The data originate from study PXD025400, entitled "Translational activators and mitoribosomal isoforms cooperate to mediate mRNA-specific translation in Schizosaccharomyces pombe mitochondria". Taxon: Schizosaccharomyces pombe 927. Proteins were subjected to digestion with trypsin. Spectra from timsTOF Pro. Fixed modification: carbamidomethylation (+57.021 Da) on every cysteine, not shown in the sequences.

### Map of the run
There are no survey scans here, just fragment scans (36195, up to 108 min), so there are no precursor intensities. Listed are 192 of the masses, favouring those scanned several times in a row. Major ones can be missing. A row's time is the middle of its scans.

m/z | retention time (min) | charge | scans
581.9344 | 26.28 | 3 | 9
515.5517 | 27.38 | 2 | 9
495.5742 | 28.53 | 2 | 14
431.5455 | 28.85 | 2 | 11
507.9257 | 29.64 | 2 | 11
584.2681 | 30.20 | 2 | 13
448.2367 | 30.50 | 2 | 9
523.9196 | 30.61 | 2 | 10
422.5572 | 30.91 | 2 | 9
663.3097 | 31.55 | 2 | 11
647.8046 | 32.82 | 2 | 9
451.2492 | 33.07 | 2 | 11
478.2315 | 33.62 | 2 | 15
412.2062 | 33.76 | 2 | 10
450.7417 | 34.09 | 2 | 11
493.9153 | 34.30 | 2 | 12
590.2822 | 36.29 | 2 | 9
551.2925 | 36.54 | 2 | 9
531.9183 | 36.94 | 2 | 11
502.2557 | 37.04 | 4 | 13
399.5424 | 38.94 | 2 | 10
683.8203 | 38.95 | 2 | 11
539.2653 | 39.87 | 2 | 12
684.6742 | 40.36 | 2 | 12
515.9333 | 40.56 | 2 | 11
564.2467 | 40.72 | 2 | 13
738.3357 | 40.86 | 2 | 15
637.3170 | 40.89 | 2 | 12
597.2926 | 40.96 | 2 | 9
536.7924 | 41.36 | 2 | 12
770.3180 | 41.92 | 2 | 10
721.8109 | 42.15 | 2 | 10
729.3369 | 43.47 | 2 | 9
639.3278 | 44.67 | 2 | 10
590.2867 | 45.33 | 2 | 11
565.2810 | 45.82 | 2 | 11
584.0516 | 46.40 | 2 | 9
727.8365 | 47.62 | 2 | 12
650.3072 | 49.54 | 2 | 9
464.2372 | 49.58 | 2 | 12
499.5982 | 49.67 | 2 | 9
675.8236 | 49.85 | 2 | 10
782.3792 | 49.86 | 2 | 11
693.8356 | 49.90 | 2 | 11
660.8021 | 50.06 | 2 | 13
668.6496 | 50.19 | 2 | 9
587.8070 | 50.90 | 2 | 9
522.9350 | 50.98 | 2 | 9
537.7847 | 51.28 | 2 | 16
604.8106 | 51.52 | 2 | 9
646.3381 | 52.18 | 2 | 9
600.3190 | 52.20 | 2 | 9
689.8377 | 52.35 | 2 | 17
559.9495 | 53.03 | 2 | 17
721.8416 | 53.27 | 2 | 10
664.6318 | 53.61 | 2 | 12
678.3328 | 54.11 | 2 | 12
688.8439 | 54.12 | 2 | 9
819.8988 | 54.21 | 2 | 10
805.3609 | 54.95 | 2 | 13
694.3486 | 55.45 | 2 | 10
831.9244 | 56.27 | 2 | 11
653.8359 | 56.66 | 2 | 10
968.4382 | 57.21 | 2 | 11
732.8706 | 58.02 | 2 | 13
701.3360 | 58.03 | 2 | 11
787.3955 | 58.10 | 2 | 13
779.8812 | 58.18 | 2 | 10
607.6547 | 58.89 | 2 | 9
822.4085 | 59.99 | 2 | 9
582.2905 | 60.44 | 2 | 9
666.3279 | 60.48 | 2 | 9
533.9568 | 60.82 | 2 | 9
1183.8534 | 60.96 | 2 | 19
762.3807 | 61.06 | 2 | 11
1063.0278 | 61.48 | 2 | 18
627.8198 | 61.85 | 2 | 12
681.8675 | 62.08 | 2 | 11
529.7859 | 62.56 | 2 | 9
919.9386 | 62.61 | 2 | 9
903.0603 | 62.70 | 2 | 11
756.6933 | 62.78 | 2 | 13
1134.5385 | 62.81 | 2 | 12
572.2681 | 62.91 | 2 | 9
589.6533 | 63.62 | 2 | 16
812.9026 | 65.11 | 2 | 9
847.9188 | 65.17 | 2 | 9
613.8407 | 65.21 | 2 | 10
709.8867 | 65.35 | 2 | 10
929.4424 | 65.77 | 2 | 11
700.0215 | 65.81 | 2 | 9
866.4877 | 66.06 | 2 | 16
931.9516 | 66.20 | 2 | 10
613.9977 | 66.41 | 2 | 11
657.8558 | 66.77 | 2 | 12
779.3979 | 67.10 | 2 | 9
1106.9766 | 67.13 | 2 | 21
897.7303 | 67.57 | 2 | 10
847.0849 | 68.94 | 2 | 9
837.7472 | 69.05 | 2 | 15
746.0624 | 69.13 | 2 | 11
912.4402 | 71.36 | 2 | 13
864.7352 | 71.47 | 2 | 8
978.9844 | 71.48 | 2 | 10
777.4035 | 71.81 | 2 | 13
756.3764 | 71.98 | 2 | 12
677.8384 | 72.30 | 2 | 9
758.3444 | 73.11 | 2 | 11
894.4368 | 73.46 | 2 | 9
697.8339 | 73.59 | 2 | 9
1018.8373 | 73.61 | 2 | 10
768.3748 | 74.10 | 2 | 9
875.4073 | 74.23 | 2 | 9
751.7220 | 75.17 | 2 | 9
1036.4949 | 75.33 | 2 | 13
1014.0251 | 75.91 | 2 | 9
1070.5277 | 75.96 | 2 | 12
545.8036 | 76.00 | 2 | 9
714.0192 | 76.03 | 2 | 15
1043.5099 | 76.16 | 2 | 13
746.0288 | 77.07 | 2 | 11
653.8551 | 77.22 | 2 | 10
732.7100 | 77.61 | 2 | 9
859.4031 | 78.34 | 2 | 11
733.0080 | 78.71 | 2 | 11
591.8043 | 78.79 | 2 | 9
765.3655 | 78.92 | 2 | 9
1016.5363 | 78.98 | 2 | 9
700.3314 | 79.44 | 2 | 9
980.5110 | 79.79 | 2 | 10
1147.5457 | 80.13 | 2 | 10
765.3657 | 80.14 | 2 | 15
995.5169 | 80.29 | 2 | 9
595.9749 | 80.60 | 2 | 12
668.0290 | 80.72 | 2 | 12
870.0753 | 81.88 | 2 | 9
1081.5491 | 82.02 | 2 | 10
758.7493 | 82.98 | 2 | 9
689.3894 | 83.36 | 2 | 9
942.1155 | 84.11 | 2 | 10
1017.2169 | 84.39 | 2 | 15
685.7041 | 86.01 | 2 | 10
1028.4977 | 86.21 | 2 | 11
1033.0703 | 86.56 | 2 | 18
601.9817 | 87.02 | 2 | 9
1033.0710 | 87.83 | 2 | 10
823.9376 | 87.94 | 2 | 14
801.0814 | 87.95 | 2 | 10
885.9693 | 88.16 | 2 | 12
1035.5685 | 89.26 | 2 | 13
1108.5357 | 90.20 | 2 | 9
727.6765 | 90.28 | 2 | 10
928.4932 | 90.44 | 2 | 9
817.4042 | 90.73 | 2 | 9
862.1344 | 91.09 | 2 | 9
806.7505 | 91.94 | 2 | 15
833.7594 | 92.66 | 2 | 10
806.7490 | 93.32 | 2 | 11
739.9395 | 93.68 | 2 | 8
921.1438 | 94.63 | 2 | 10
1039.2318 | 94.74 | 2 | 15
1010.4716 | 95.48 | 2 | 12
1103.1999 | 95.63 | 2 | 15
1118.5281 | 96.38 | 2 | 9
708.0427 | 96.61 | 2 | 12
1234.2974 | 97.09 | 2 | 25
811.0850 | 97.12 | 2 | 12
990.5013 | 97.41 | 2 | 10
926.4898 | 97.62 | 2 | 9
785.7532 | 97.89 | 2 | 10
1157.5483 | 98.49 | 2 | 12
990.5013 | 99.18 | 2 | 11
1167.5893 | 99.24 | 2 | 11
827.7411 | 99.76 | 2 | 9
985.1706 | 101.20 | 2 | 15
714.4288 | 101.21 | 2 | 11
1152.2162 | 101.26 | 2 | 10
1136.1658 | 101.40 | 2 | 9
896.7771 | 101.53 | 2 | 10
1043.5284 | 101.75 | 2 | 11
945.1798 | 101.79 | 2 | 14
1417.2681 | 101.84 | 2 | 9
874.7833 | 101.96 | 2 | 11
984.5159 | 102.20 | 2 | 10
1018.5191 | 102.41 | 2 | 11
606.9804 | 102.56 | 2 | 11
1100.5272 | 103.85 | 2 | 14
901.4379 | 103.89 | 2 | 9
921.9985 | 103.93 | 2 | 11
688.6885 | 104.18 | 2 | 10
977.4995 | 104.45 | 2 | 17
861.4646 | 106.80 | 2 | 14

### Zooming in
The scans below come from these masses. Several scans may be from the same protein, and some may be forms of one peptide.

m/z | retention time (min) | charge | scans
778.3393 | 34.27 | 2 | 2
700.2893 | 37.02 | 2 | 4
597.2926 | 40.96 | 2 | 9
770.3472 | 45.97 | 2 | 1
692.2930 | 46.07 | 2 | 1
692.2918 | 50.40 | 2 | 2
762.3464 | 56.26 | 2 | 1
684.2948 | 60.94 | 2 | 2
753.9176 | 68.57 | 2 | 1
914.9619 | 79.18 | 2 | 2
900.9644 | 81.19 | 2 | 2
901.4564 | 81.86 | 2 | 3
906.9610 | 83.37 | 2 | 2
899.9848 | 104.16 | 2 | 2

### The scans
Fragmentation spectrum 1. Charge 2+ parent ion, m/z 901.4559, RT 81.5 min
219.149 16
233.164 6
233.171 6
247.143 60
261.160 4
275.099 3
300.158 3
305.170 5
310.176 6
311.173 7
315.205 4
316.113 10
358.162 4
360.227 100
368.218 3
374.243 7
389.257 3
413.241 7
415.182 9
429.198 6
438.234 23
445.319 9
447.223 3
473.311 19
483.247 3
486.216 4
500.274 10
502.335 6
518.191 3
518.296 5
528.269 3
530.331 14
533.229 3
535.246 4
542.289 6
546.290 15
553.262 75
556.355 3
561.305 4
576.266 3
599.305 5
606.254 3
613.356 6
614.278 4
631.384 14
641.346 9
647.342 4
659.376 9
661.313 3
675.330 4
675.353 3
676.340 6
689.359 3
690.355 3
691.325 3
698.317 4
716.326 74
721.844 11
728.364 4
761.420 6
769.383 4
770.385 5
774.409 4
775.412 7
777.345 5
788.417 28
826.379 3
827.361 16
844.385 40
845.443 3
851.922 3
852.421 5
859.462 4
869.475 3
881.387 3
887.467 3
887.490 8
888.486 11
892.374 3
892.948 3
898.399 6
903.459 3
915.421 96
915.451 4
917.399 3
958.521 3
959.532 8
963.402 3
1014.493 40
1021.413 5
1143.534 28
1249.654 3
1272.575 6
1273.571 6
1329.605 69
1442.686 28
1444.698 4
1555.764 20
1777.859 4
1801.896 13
Fragment ions:
360.227 b3
915.421 y8
553.262 y5
716.326 y6
1329.605 y12
247.143 b2
844.385 y7
1014.493 y9
1442.686 y13
1143.534 y10
788.417 b7
438.234 y4
1555.764 y14
473.311 b4
827.361 y7-NH3
219.149 a2
530.331 b5
631.384 a6
1801.896 precursor
721.844 y13++
316.113 internal-GEE
415.182 internal-GEEV
445.319 a4
659.376 b6
887.490 b8
374.243 internal-FLI
413.241 internal-LIGE
898.399 y8-NH3
233.164 internal-FL-CO
429.198 internal-IGEE
502.335 a5
1273.571 y11 13C
310.176 y2
1272.575 y11
852.421 y15++ 13C
769.383 y14-H2O++
358.162 internal-EEV
261.160 internal-FL
869.475 b8-H2O
958.521 b9
851.922 y15++
300.158 internal-IGE
1249.654 b11
892.948 precursor-NH3++
Top hit: VFLIGEEVAQYN[Deamidated]GAYK, very strong
From: Pyruvate dehydrogenase E1 component subunit beta, mitochondrial (pdb1, Q09171)

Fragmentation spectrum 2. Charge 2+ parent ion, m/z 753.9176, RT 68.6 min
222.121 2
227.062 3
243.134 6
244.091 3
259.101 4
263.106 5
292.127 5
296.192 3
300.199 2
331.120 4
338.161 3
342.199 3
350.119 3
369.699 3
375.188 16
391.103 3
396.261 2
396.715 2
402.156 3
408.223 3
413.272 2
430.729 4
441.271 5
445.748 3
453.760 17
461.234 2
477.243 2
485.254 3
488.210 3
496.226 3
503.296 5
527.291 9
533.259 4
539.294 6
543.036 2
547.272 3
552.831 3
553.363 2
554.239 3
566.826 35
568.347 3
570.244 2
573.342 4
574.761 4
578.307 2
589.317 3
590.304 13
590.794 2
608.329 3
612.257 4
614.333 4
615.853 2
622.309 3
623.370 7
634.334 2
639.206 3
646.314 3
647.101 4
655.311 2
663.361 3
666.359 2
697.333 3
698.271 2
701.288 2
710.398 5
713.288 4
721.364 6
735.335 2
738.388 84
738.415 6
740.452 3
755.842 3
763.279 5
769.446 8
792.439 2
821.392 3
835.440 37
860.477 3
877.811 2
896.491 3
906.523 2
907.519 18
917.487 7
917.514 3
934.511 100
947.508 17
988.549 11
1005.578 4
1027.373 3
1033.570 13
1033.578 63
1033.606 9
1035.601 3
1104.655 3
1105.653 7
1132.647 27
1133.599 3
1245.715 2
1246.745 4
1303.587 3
Fragment ions:
934.511 b9
738.388 b7
1033.578 b10
835.440 b8
566.826 b11++
1132.647 b11
375.188 y3
527.291 b5
769.446 y7
623.370 b12++
917.487 b9-NH3
243.134 internal-LE
721.364 b7-NH3
710.398 a7
441.271 internal-VVLE
1005.578 a10
1104.655 a11
244.091 y2-H2O
408.223 internal-PNPV
369.699 b7++
342.199 internal-VLE
1245.715 b12
Top hit: AAIRDPNPVVVLEN, very strong
From: Pyruvate dehydrogenase E1 component subunit beta, mitochondrial (pdb1, Q09171)

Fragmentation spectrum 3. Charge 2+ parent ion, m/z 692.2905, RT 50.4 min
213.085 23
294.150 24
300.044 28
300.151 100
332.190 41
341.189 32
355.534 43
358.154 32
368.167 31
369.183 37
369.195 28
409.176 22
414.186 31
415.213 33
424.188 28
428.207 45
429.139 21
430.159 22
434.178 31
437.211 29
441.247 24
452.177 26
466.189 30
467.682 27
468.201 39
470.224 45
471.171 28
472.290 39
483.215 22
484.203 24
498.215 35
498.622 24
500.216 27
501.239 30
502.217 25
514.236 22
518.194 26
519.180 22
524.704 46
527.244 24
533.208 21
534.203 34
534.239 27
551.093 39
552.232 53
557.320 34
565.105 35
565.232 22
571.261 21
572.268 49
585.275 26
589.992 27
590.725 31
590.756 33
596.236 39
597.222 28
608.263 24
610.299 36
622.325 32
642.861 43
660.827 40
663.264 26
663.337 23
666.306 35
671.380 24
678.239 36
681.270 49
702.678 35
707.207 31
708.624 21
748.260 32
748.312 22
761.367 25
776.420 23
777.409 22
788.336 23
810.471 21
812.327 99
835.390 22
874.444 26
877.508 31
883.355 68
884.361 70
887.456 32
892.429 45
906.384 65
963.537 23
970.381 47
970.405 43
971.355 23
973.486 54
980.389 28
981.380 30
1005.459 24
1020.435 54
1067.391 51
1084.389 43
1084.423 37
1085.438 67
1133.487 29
Fragment ions:
300.151 b3
812.327 y6
884.361 y7 13C
883.355 y7
906.384 y8-CH4SO
1020.435 y9-CH4SO
552.232 y4
1067.391 y9-NH3
681.270 y5
572.268 b6
970.381 y8
1084.423 y9
534.203 y9-NH3++
590.756 y10-NH3++
501.239 b5
663.264 y5-H2O
294.150 y2
484.203 b5-NH3
483.215 b5-H2O
Top hit: DALNSAMEEEM[Oxidation]K, very strong
From: Pyruvate dehydrogenase E1 component subunit beta, mitochondrial (pdb1, Q09171)

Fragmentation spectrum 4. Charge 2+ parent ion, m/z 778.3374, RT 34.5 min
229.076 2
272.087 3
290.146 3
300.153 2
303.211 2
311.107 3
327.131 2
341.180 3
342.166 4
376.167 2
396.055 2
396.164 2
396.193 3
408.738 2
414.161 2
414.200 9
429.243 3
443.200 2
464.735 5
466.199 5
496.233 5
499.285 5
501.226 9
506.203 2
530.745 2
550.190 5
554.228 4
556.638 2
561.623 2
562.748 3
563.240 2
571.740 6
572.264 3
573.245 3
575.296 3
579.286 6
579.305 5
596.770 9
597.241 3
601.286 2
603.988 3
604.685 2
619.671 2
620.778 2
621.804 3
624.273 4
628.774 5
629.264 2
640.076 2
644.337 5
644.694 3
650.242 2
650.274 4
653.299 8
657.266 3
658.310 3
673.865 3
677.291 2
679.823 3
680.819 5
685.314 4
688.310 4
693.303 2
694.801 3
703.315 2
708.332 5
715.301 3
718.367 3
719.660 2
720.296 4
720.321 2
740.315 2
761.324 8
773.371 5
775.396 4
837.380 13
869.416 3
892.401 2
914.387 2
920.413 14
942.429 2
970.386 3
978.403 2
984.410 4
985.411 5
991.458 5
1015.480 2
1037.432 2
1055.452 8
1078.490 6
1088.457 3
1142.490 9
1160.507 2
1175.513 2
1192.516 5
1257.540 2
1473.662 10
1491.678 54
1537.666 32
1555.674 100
Relative to scan 3, this peptide measures about 172.09 Da heavier. Shared peaks include that scan's b3 and b6. Shifted by that mass: that scan's y6 to 984.410 (y7 here), y7 to 1055.452 (y8 here), y8 to 1142.490 (y9 here).
Fragment ions:
1555.674 precursor
920.413 y7-CH4SO
837.380 y6
1142.490 y9
414.200 b4
501.226 b5
1055.452 y8
571.740 y9++
579.286 y4
628.774 y10++
1192.516 y10-CH4SO
644.337 y5-CH4SO
708.332 y5
773.371 y6-CH4SO
685.314 y11++
984.410 y7
572.264 b6
396.193 b4-H2O
562.748 y9-H2O++
303.211 y2
563.240 y9-NH3++
300.153 b3
1037.432 y8-H2O
Top hit: DALNSAM[Oxidation]EEEM[Oxidation]KR, very strong
From: Pyruvate dehydrogenase E1 component subunit beta, mitochondrial (pdb1, Q09171)

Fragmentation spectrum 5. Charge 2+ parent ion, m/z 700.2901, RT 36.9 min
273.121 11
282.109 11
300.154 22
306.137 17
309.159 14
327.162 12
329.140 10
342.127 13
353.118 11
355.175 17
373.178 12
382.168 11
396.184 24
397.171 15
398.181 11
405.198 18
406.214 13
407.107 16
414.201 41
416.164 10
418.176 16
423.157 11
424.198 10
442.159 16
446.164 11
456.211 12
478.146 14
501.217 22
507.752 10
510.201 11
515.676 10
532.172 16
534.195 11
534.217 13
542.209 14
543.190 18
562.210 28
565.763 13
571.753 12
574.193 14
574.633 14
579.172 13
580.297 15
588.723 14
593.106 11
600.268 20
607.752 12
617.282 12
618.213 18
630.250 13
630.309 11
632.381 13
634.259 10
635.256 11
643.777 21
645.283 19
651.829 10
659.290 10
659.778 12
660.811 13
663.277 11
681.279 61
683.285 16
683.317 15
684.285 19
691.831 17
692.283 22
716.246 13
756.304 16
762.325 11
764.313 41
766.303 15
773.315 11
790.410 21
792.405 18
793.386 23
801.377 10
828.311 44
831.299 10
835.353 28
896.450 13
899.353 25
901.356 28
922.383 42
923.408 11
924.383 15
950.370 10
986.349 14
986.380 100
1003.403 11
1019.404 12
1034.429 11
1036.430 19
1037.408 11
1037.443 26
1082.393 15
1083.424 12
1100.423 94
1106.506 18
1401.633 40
Relative to scan 3, the neutral mass is about 16.00 Da heavier. Recurring here: scan 3's b3 and y5. Moved by the same mass: that scan's y6 to 828.311, y7 to 899.353, y8 to 986.380, y9 to 1100.423.
Fragment ions:
986.380 y8
1100.423 y9
681.279 y5
828.311 y6
922.383 y8-CH4SO
764.313 y6-CH4SO
414.201 b4
835.353 y7-CH4SO
899.353 y7
396.184 b4-H2O
300.154 b3
1036.430 y9-CH4SO
397.171 b4-NH3
1082.393 y9-H2O
542.209 y9-NH3++
534.217 y4-H2O
617.282 y5-CH4SO
273.121 internal-NSA
663.277 y5-H2O
634.259 y11-NH3++
Top hit: DALNSAM[Oxidation]EEEM[Oxidation]K, strong
From: Pyruvate dehydrogenase E1 component subunit beta, mitochondrial (pdb1, Q09171)

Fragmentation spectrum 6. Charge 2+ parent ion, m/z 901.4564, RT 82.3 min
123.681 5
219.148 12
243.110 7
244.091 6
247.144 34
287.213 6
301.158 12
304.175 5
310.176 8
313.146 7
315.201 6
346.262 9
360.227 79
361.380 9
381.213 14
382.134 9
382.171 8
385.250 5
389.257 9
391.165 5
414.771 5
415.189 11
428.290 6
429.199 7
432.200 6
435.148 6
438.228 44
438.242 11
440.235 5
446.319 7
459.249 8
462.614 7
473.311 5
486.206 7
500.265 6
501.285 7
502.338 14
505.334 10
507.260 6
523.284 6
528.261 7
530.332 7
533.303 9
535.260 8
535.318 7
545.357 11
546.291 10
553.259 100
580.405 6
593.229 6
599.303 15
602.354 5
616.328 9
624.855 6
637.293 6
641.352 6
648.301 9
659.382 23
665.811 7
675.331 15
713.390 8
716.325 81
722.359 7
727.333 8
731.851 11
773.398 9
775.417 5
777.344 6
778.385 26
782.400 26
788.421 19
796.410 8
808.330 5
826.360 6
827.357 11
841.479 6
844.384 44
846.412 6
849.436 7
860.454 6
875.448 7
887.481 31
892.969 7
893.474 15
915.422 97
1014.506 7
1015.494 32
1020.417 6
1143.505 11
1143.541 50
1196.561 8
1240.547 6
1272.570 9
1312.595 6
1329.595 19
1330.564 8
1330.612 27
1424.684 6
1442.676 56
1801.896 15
The same precursor as scan 1. Recurring here: that scan's y5, y6, y7, y8, y10, y11, y12 and y13.
Fragment ions:
553.259 y5
915.422 y8
716.325 y6
360.227 b3
1442.676 y13
1143.541 y10
844.384 y7
438.228 y4
247.144 b2
887.481 b8
778.385 y14++
659.382 b6
1329.595 y12
788.421 b7
1801.896 precursor
381.213 y3
502.338 a5
219.148 a2
827.357 y7-NH3
1272.570 y11
310.176 y2
429.199 internal-IGEE
530.332 b5
244.091 internal-N[Deamidated]GA
1424.684 y13-H2O
473.311 b4
Top hit: VFLIGEEVAQYN[Deamidated]GAYK, very strong
From: Pyruvate dehydrogenase E1 component subunit beta, mitochondrial (pdb1, Q09171)

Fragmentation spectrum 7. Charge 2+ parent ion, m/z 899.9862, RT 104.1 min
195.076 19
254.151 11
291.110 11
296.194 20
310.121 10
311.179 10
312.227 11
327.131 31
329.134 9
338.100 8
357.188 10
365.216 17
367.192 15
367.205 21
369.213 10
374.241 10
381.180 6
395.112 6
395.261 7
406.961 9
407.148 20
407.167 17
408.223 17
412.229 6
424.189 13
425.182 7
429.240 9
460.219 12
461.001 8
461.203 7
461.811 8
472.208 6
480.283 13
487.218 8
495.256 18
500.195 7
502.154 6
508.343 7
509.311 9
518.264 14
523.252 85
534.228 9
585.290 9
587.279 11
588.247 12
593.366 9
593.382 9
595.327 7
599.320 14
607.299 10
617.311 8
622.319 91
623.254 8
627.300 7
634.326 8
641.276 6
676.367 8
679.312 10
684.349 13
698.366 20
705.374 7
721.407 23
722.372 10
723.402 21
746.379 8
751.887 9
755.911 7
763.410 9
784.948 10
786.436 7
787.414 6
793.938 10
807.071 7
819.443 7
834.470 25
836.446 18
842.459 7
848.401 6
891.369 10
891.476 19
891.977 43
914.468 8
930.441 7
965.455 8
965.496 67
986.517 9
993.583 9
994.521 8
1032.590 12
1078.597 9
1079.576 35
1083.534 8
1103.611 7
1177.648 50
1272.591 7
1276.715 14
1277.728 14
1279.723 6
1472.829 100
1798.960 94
Fragment ions:
1472.829 y13
1798.960 precursor
622.319 b6
523.252 b5
965.496 y8
1177.648 y10
327.131 b3
834.470 b8
407.148 b4-NH3
891.476 precursor-NH3++
195.076 b2-H2O
836.446 y7
495.256 a5
408.223 internal-PNPV
367.192 y3
1277.728 y11 13C
1276.715 y11
480.283 y4
424.189 b4
312.227 internal-VVL
784.948 y14-H2O++
793.938 y14++
593.366 y5
1078.597 y9
705.374 y6-NH3
842.459 y15++
Top hit: DPNPVVVLENEILYGK, very strong
From: Pyruvate dehydrogenase E1 component subunit beta, mitochondrial (pdb1, Q09171)

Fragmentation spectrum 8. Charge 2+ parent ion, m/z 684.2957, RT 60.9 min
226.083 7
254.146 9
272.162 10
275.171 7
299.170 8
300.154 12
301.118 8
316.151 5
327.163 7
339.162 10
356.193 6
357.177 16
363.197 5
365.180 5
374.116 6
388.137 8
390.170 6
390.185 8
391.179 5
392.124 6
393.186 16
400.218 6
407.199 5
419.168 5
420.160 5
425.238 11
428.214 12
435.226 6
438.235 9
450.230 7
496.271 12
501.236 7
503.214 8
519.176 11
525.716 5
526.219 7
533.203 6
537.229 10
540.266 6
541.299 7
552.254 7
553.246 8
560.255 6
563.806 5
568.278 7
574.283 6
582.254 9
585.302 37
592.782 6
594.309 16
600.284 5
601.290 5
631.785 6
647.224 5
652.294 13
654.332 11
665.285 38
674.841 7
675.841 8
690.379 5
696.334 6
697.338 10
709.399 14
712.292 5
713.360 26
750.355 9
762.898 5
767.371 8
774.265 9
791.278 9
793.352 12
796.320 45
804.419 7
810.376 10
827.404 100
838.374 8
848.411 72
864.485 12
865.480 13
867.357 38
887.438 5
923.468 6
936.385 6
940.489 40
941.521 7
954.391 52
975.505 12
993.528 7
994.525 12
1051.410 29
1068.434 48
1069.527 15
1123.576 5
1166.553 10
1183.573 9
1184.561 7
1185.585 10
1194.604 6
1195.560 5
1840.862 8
Compared with scan 3, this peptide measures about 15.99 Da lighter. The peaks in common include that scan's b3 and b5. Moved by the same mass: scan 3's y5 to 665.285, y6 to 796.320, y7 to 867.357, y8 to 954.391, y9 to 1068.434.
Fragment ions:
954.391 y8
1068.434 y9
796.320 y6
867.357 y7
665.285 y5
1051.410 y9-NH3
300.154 b3
519.176 internal-MEEE
272.162 a3
582.254 y10-H2O++
299.170 internal-ALN
388.137 internal-EEE
501.236 b5
936.385 y8-H2O
390.170 y3-NH3
525.716 y9-H2O++
407.199 y3
Top hit: DALNSAMEEEMK, very strong
From: Pyruvate dehydrogenase E1 component subunit beta, mitochondrial (pdb1, Q09171)

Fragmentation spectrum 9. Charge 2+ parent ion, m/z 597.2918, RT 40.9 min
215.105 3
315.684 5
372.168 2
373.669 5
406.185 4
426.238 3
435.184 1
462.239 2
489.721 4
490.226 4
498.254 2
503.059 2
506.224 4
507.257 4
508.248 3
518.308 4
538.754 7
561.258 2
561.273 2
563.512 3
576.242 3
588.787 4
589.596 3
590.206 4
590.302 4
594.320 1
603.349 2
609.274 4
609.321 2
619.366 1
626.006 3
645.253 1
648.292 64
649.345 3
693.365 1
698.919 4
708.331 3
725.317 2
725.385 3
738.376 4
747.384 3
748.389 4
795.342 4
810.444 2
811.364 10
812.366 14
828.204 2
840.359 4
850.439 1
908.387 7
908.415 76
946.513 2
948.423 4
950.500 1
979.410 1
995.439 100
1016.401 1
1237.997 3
Fragment ions:
995.439 y9
908.415 y8
648.292 y6
811.364 y7
538.754 y10-H2O++
406.185 y7++
588.787 precursor-NH3++
948.423 b9
489.721 y9-NH3++
490.226 y4
561.258 y5
435.184 internal-SPYS
Top hit: VVSPYSAEDAR, very strong
From: Pyruvate dehydrogenase E1 component subunit beta, mitochondrial (pdb1, Q09171)

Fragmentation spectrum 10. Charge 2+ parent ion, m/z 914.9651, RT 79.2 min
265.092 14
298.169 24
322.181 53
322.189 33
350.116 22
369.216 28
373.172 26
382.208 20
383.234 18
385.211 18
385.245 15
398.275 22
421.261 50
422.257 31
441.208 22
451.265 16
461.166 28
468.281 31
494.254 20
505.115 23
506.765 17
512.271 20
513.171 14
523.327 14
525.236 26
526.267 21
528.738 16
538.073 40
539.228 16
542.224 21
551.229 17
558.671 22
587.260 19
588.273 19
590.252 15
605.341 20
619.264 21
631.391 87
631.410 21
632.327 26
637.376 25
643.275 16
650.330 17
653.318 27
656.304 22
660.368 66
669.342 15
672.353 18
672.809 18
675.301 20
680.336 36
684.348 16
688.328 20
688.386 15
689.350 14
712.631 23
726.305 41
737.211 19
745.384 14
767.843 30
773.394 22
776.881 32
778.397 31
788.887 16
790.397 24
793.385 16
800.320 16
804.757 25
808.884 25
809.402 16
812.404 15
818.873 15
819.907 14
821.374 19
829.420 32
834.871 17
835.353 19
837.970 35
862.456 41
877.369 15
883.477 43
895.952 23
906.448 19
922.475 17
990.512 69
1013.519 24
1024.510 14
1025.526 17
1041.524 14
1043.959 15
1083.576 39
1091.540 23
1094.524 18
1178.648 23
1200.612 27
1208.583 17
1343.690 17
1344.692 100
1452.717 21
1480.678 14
Fragment ions:
631.391 y5
990.512 y8
421.261 y3
726.305 b7
862.456 y7
322.189 y2
1200.612 y11-NH3
525.236 b4
821.374 b8-H2O
906.448 precursor-NH3++
Top hit: TLYM[Oxidation]SGGIQACPIVFR, strong
From: Pyruvate dehydrogenase E1 component subunit beta, mitochondrial (pdb1, Q09171)

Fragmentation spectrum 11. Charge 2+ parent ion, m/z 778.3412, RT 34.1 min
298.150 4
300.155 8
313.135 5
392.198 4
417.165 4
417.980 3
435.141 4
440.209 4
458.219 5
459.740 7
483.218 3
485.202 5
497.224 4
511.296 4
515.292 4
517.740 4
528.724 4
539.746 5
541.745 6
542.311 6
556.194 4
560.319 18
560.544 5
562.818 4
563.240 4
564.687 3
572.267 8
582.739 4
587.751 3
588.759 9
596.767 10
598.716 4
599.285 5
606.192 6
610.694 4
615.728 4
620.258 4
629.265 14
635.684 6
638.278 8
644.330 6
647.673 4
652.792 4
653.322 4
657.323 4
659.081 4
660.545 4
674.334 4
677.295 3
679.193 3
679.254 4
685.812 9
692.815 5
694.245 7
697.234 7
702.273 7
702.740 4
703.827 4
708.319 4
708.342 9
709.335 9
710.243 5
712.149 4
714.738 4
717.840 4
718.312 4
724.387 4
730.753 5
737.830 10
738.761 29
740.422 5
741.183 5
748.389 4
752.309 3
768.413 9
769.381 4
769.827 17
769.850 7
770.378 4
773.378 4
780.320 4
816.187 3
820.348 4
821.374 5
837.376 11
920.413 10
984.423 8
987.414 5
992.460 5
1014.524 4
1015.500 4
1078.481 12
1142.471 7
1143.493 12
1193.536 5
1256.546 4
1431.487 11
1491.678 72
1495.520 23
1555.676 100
The same precursor as scan 4 and at about the same time. Recurring here: scan 4's b3, b6, y5, y6, y7 and y9.
Fragment ions:
1555.676 precursor
769.827 precursor-NH3++
1078.481 y9-CH4SO
837.376 y6
920.413 y7-CH4SO
708.342 y5
300.155 b3
984.423 y7
572.267 b6
1142.471 y9
702.273 b7-NH3
773.378 y6-CH4SO
563.240 y9-NH3++
620.258 y10-NH3++
515.292 y4-CH4SO
820.348 y6-NH3
1256.546 y10
483.218 b5-H2O
Top hit: DALNSAM[Oxidation]EEEM[Oxidation]KR, strong
From: Pyruvate dehydrogenase E1 component subunit beta, mitochondrial (pdb1, Q09171)

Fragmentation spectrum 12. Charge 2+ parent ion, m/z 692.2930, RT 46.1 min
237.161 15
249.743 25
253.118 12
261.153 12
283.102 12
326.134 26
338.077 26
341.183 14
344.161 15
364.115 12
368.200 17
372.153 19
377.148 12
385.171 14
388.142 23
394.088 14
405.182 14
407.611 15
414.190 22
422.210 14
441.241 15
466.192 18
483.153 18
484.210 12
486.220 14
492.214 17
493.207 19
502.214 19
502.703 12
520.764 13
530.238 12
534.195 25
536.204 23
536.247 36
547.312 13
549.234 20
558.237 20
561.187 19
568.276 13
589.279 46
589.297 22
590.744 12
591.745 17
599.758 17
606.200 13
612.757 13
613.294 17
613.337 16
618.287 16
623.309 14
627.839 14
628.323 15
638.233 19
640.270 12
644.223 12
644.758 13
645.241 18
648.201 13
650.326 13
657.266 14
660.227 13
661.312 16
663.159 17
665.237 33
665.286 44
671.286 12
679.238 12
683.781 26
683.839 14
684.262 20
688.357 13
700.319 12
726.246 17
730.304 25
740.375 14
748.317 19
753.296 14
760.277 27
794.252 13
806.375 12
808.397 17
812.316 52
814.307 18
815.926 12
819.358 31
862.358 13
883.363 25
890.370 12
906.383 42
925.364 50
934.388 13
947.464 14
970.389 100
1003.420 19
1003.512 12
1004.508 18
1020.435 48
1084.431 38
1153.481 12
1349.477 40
The same precursor as scan 3, but 4 min earlier. A modification may sit on another residue here, which would move the fragments between the two sites. Recurring here: scan 3's y6, y7, y8 and y9.
Fragment ions:
970.389 y8
812.316 y6
1020.435 y9-CH4SO
665.286 y5
1084.431 y9
536.247 y4
819.358 y7-CH4SO
683.781 precursor-NH3++
883.363 y7
534.195 y9-NH3++
414.190 b4
748.317 y6-CH4SO
484.210 b5-NH3
590.744 y10-NH3++
Top hit: DALNSAM[Oxidation]EEEMK, very strong
From: Pyruvate dehydrogenase E1 component subunit beta, mitochondrial (pdb1, Q09171)

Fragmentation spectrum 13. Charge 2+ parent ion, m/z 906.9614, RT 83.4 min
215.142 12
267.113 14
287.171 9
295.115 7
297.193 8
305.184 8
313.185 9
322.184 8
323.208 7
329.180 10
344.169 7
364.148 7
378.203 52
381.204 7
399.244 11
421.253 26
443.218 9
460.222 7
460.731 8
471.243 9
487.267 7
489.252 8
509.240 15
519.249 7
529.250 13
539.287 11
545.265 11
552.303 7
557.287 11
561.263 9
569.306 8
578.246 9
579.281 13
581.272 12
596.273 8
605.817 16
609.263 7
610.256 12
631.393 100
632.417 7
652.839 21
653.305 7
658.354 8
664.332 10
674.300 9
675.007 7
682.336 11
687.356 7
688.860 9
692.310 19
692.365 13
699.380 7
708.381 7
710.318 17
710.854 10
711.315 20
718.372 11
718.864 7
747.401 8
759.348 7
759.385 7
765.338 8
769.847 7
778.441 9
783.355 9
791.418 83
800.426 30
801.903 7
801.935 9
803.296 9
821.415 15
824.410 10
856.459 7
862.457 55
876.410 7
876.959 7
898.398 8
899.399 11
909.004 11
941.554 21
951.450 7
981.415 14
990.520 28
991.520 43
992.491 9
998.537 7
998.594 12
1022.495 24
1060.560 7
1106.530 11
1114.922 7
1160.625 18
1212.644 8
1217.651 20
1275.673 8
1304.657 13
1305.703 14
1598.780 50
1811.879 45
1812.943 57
Compared with scan 10, this peptide measures about 16.01 Da lighter. The peaks in common include that scan's y2, y3, y5, y7 and y8. Moved by the same mass: that scan's b4 to 509.240.
Fragment ions:
631.393 y5
791.418 y6
862.457 y7
378.203 b3
1598.780 y14
990.520 y8
421.253 y3
1022.495 b10
652.839 y12++
1217.651 y11
692.310 b7-H2O
1160.625 y10
710.318 b7
509.240 b4
1304.657 y12
215.142 b2
718.372 y13++
313.185 internal-IQA
322.184 y2
596.273 b5
653.305 b6
552.303 y9++
951.450 b9
Top hit: TLYMSGGIQACPIVFR, very strong
From: Pyruvate dehydrogenase E1 component subunit beta, mitochondrial (pdb1, Q09171)

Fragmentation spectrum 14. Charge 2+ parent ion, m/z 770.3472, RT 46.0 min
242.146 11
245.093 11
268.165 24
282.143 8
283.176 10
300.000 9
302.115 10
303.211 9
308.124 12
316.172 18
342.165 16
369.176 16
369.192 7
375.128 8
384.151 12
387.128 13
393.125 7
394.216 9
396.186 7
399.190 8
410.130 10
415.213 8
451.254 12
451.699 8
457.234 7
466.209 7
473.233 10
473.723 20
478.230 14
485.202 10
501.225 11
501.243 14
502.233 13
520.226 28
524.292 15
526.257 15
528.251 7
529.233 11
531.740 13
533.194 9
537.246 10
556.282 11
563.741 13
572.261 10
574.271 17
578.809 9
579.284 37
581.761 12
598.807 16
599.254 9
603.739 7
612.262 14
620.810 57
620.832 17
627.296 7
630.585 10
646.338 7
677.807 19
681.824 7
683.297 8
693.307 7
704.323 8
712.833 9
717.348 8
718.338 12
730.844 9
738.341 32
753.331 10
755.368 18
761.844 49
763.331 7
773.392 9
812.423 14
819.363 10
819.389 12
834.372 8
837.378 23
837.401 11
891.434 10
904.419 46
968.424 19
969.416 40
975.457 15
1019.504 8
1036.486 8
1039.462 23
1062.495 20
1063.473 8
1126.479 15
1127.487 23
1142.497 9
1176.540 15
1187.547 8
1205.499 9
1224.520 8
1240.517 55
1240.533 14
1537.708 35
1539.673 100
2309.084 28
Relative to scan 4, the neutral mass is about 15.98 Da lighter. The peaks in common include scan 4's b5, b6, y2, y4 and y6. Moved by the same mass, divided by the ion's charge: that scan's y7 to 968.424, y8 to 1039.462, y9++ to 563.741.
Fragment ions:
1539.673 precursor
761.844 precursor-NH3++
904.419 y7-CH4SO
579.284 y4
738.341 precursor-CH4SO++
520.226 y8++
1039.462 y8
837.378 y6
968.424 y7
1126.479 y9
1240.533 y10
612.262 y10-NH3++
531.740 y9-CH4SO++
563.741 y9++
501.225 b5
473.233 a5
819.363 y6-H2O
572.261 b6
303.211 y2
712.833 y12++
683.297 b12++
704.323 y12-NH3++
282.143 b3-H2O
396.186 b4-H2O
Top hit: DALNSAMEEEM[Oxidation]KR, very strong
From: Pyruvate dehydrogenase E1 component subunit beta, mitochondrial (pdb1, Q09171)

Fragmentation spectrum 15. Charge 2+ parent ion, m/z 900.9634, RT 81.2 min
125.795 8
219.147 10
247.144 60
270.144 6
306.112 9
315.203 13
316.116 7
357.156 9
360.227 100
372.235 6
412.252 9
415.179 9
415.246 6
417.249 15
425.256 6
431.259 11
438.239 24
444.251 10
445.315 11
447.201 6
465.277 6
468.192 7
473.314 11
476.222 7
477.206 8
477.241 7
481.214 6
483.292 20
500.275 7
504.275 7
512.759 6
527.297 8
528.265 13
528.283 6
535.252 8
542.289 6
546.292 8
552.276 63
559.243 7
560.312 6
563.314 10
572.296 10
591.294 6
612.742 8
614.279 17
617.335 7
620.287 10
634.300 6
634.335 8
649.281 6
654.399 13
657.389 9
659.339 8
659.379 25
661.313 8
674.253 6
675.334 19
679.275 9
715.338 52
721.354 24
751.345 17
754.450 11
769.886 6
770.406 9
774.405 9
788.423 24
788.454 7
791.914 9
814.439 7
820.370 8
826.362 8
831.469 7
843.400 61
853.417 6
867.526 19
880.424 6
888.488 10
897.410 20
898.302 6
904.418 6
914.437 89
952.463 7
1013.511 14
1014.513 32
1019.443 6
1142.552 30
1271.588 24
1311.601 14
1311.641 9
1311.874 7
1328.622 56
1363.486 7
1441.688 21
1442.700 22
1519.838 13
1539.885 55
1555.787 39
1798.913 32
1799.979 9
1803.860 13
Against scan 1, the neutral mass is about 0.99 Da lighter. Shared peaks include scan 1's b2, b3, b4, b6, b7 and y4. Shifted by that mass: scan 1's y5 to 552.276, y6 to 715.338, y7 to 843.400, y8 to 914.437, y9 to 1013.511.
Fragment ions:
360.227 b3
914.437 y8
552.276 y5
843.400 y7
247.144 b2
1328.622 y12
715.338 y6
1142.552 y10
659.379 b6
438.239 y4
788.423 b7
721.354 y13++
1271.588 y11
1442.700 y13 13C
1441.688 y13
897.410 y8-NH3
1311.601 y12-NH3
1013.511 y9
445.315 a4
473.314 b4
219.147 a2
770.406 b7-H2O
826.362 y7-NH3
535.252 y5-NH3
316.116 internal-GEE
Top hit: VFLIGEEVAQYNGAYK, very strong
From: Pyruvate dehydrogenase E1 component subunit beta, mitochondrial (pdb1, Q09171)

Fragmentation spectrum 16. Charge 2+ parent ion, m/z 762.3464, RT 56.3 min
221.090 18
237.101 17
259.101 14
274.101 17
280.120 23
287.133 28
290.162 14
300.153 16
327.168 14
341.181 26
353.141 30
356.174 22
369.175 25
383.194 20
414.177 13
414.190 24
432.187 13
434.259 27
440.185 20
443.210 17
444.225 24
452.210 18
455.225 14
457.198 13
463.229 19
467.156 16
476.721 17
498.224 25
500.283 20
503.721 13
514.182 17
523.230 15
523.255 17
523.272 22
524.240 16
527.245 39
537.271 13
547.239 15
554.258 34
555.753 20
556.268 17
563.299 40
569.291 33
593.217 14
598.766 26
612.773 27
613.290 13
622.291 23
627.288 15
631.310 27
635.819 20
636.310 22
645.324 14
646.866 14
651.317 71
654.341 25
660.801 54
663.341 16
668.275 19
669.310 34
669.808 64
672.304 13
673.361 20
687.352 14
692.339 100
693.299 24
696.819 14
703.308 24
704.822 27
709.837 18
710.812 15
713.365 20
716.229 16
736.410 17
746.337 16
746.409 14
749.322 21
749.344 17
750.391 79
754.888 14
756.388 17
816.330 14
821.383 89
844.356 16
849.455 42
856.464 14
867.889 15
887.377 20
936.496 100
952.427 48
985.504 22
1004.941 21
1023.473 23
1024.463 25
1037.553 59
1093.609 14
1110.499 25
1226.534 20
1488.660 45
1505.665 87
Compared with scan 14, the neutral mass is about 16.00 Da lighter. Moved by the same mass, divided by the ion's charge: scan 14's y6 to 821.383, y7 to 952.427, y8 to 1023.473, y9 to 1110.499, y9++ to 555.753.
Fragment ions:
692.339 y5
821.383 y6
660.801 y11-NH3++
952.427 y7
563.299 y4
554.258 b6-H2O
669.310 y11++
434.259 y3
612.773 y10++
704.822 y12++
1110.499 y9
703.308 b7
1023.473 y8
555.753 y9++
476.721 y7++
300.153 b3
547.239 y9-NH3++
503.721 y8-NH3++
Top hit: DALNSAMEEEMKR, very strong
From: Pyruvate dehydrogenase E1 component subunit beta, mitochondrial (pdb1, Q09171)

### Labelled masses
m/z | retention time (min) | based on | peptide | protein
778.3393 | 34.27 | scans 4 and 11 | DALNSAM[Oxidation]EEEM[Oxidation]KR | pdb1
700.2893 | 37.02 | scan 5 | DALNSAM[Oxidation]EEEM[Oxidation]K | pdb1
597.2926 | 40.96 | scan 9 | VVSPYSAEDAR | pdb1
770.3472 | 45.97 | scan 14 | DALNSAMEEEM[Oxidation]KR | pdb1
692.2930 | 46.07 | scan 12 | DALNSAM[Oxidation]EEEMK | pdb1
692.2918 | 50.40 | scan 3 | DALNSAMEEEM[Oxidation]K | pdb1
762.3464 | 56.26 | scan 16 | DALNSAMEEEMKR | pdb1
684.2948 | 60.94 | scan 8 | DALNSAMEEEMK | pdb1
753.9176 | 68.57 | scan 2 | AAIRDPNPVVVLEN | pdb1
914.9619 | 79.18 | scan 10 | TLYM[Oxidation]SGGIQACPIVFR | pdb1
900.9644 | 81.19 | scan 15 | VFLIGEEVAQYNGAYK | pdb1
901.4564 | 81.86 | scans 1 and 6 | VFLIGEEVAQYN[Deamidated]GAYK | pdb1
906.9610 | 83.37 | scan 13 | TLYMSGGIQACPIVFR | pdb1
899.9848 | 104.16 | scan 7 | DPNPVVVLENEILYGK | pdb1

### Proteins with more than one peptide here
- Scans 1, 2, 3, 4, 5, 6, 7, 8, 9, 10, 11, 12, 13, 14, 15 and 16: 7 peptides of Pyruvate dehydrogenase E1 component subunit beta, mitochondrial (pdb1, Q09171). These scans cover residues 42-54, 58-73, 135-150, 179-189 and 194-213 of its 366 residues.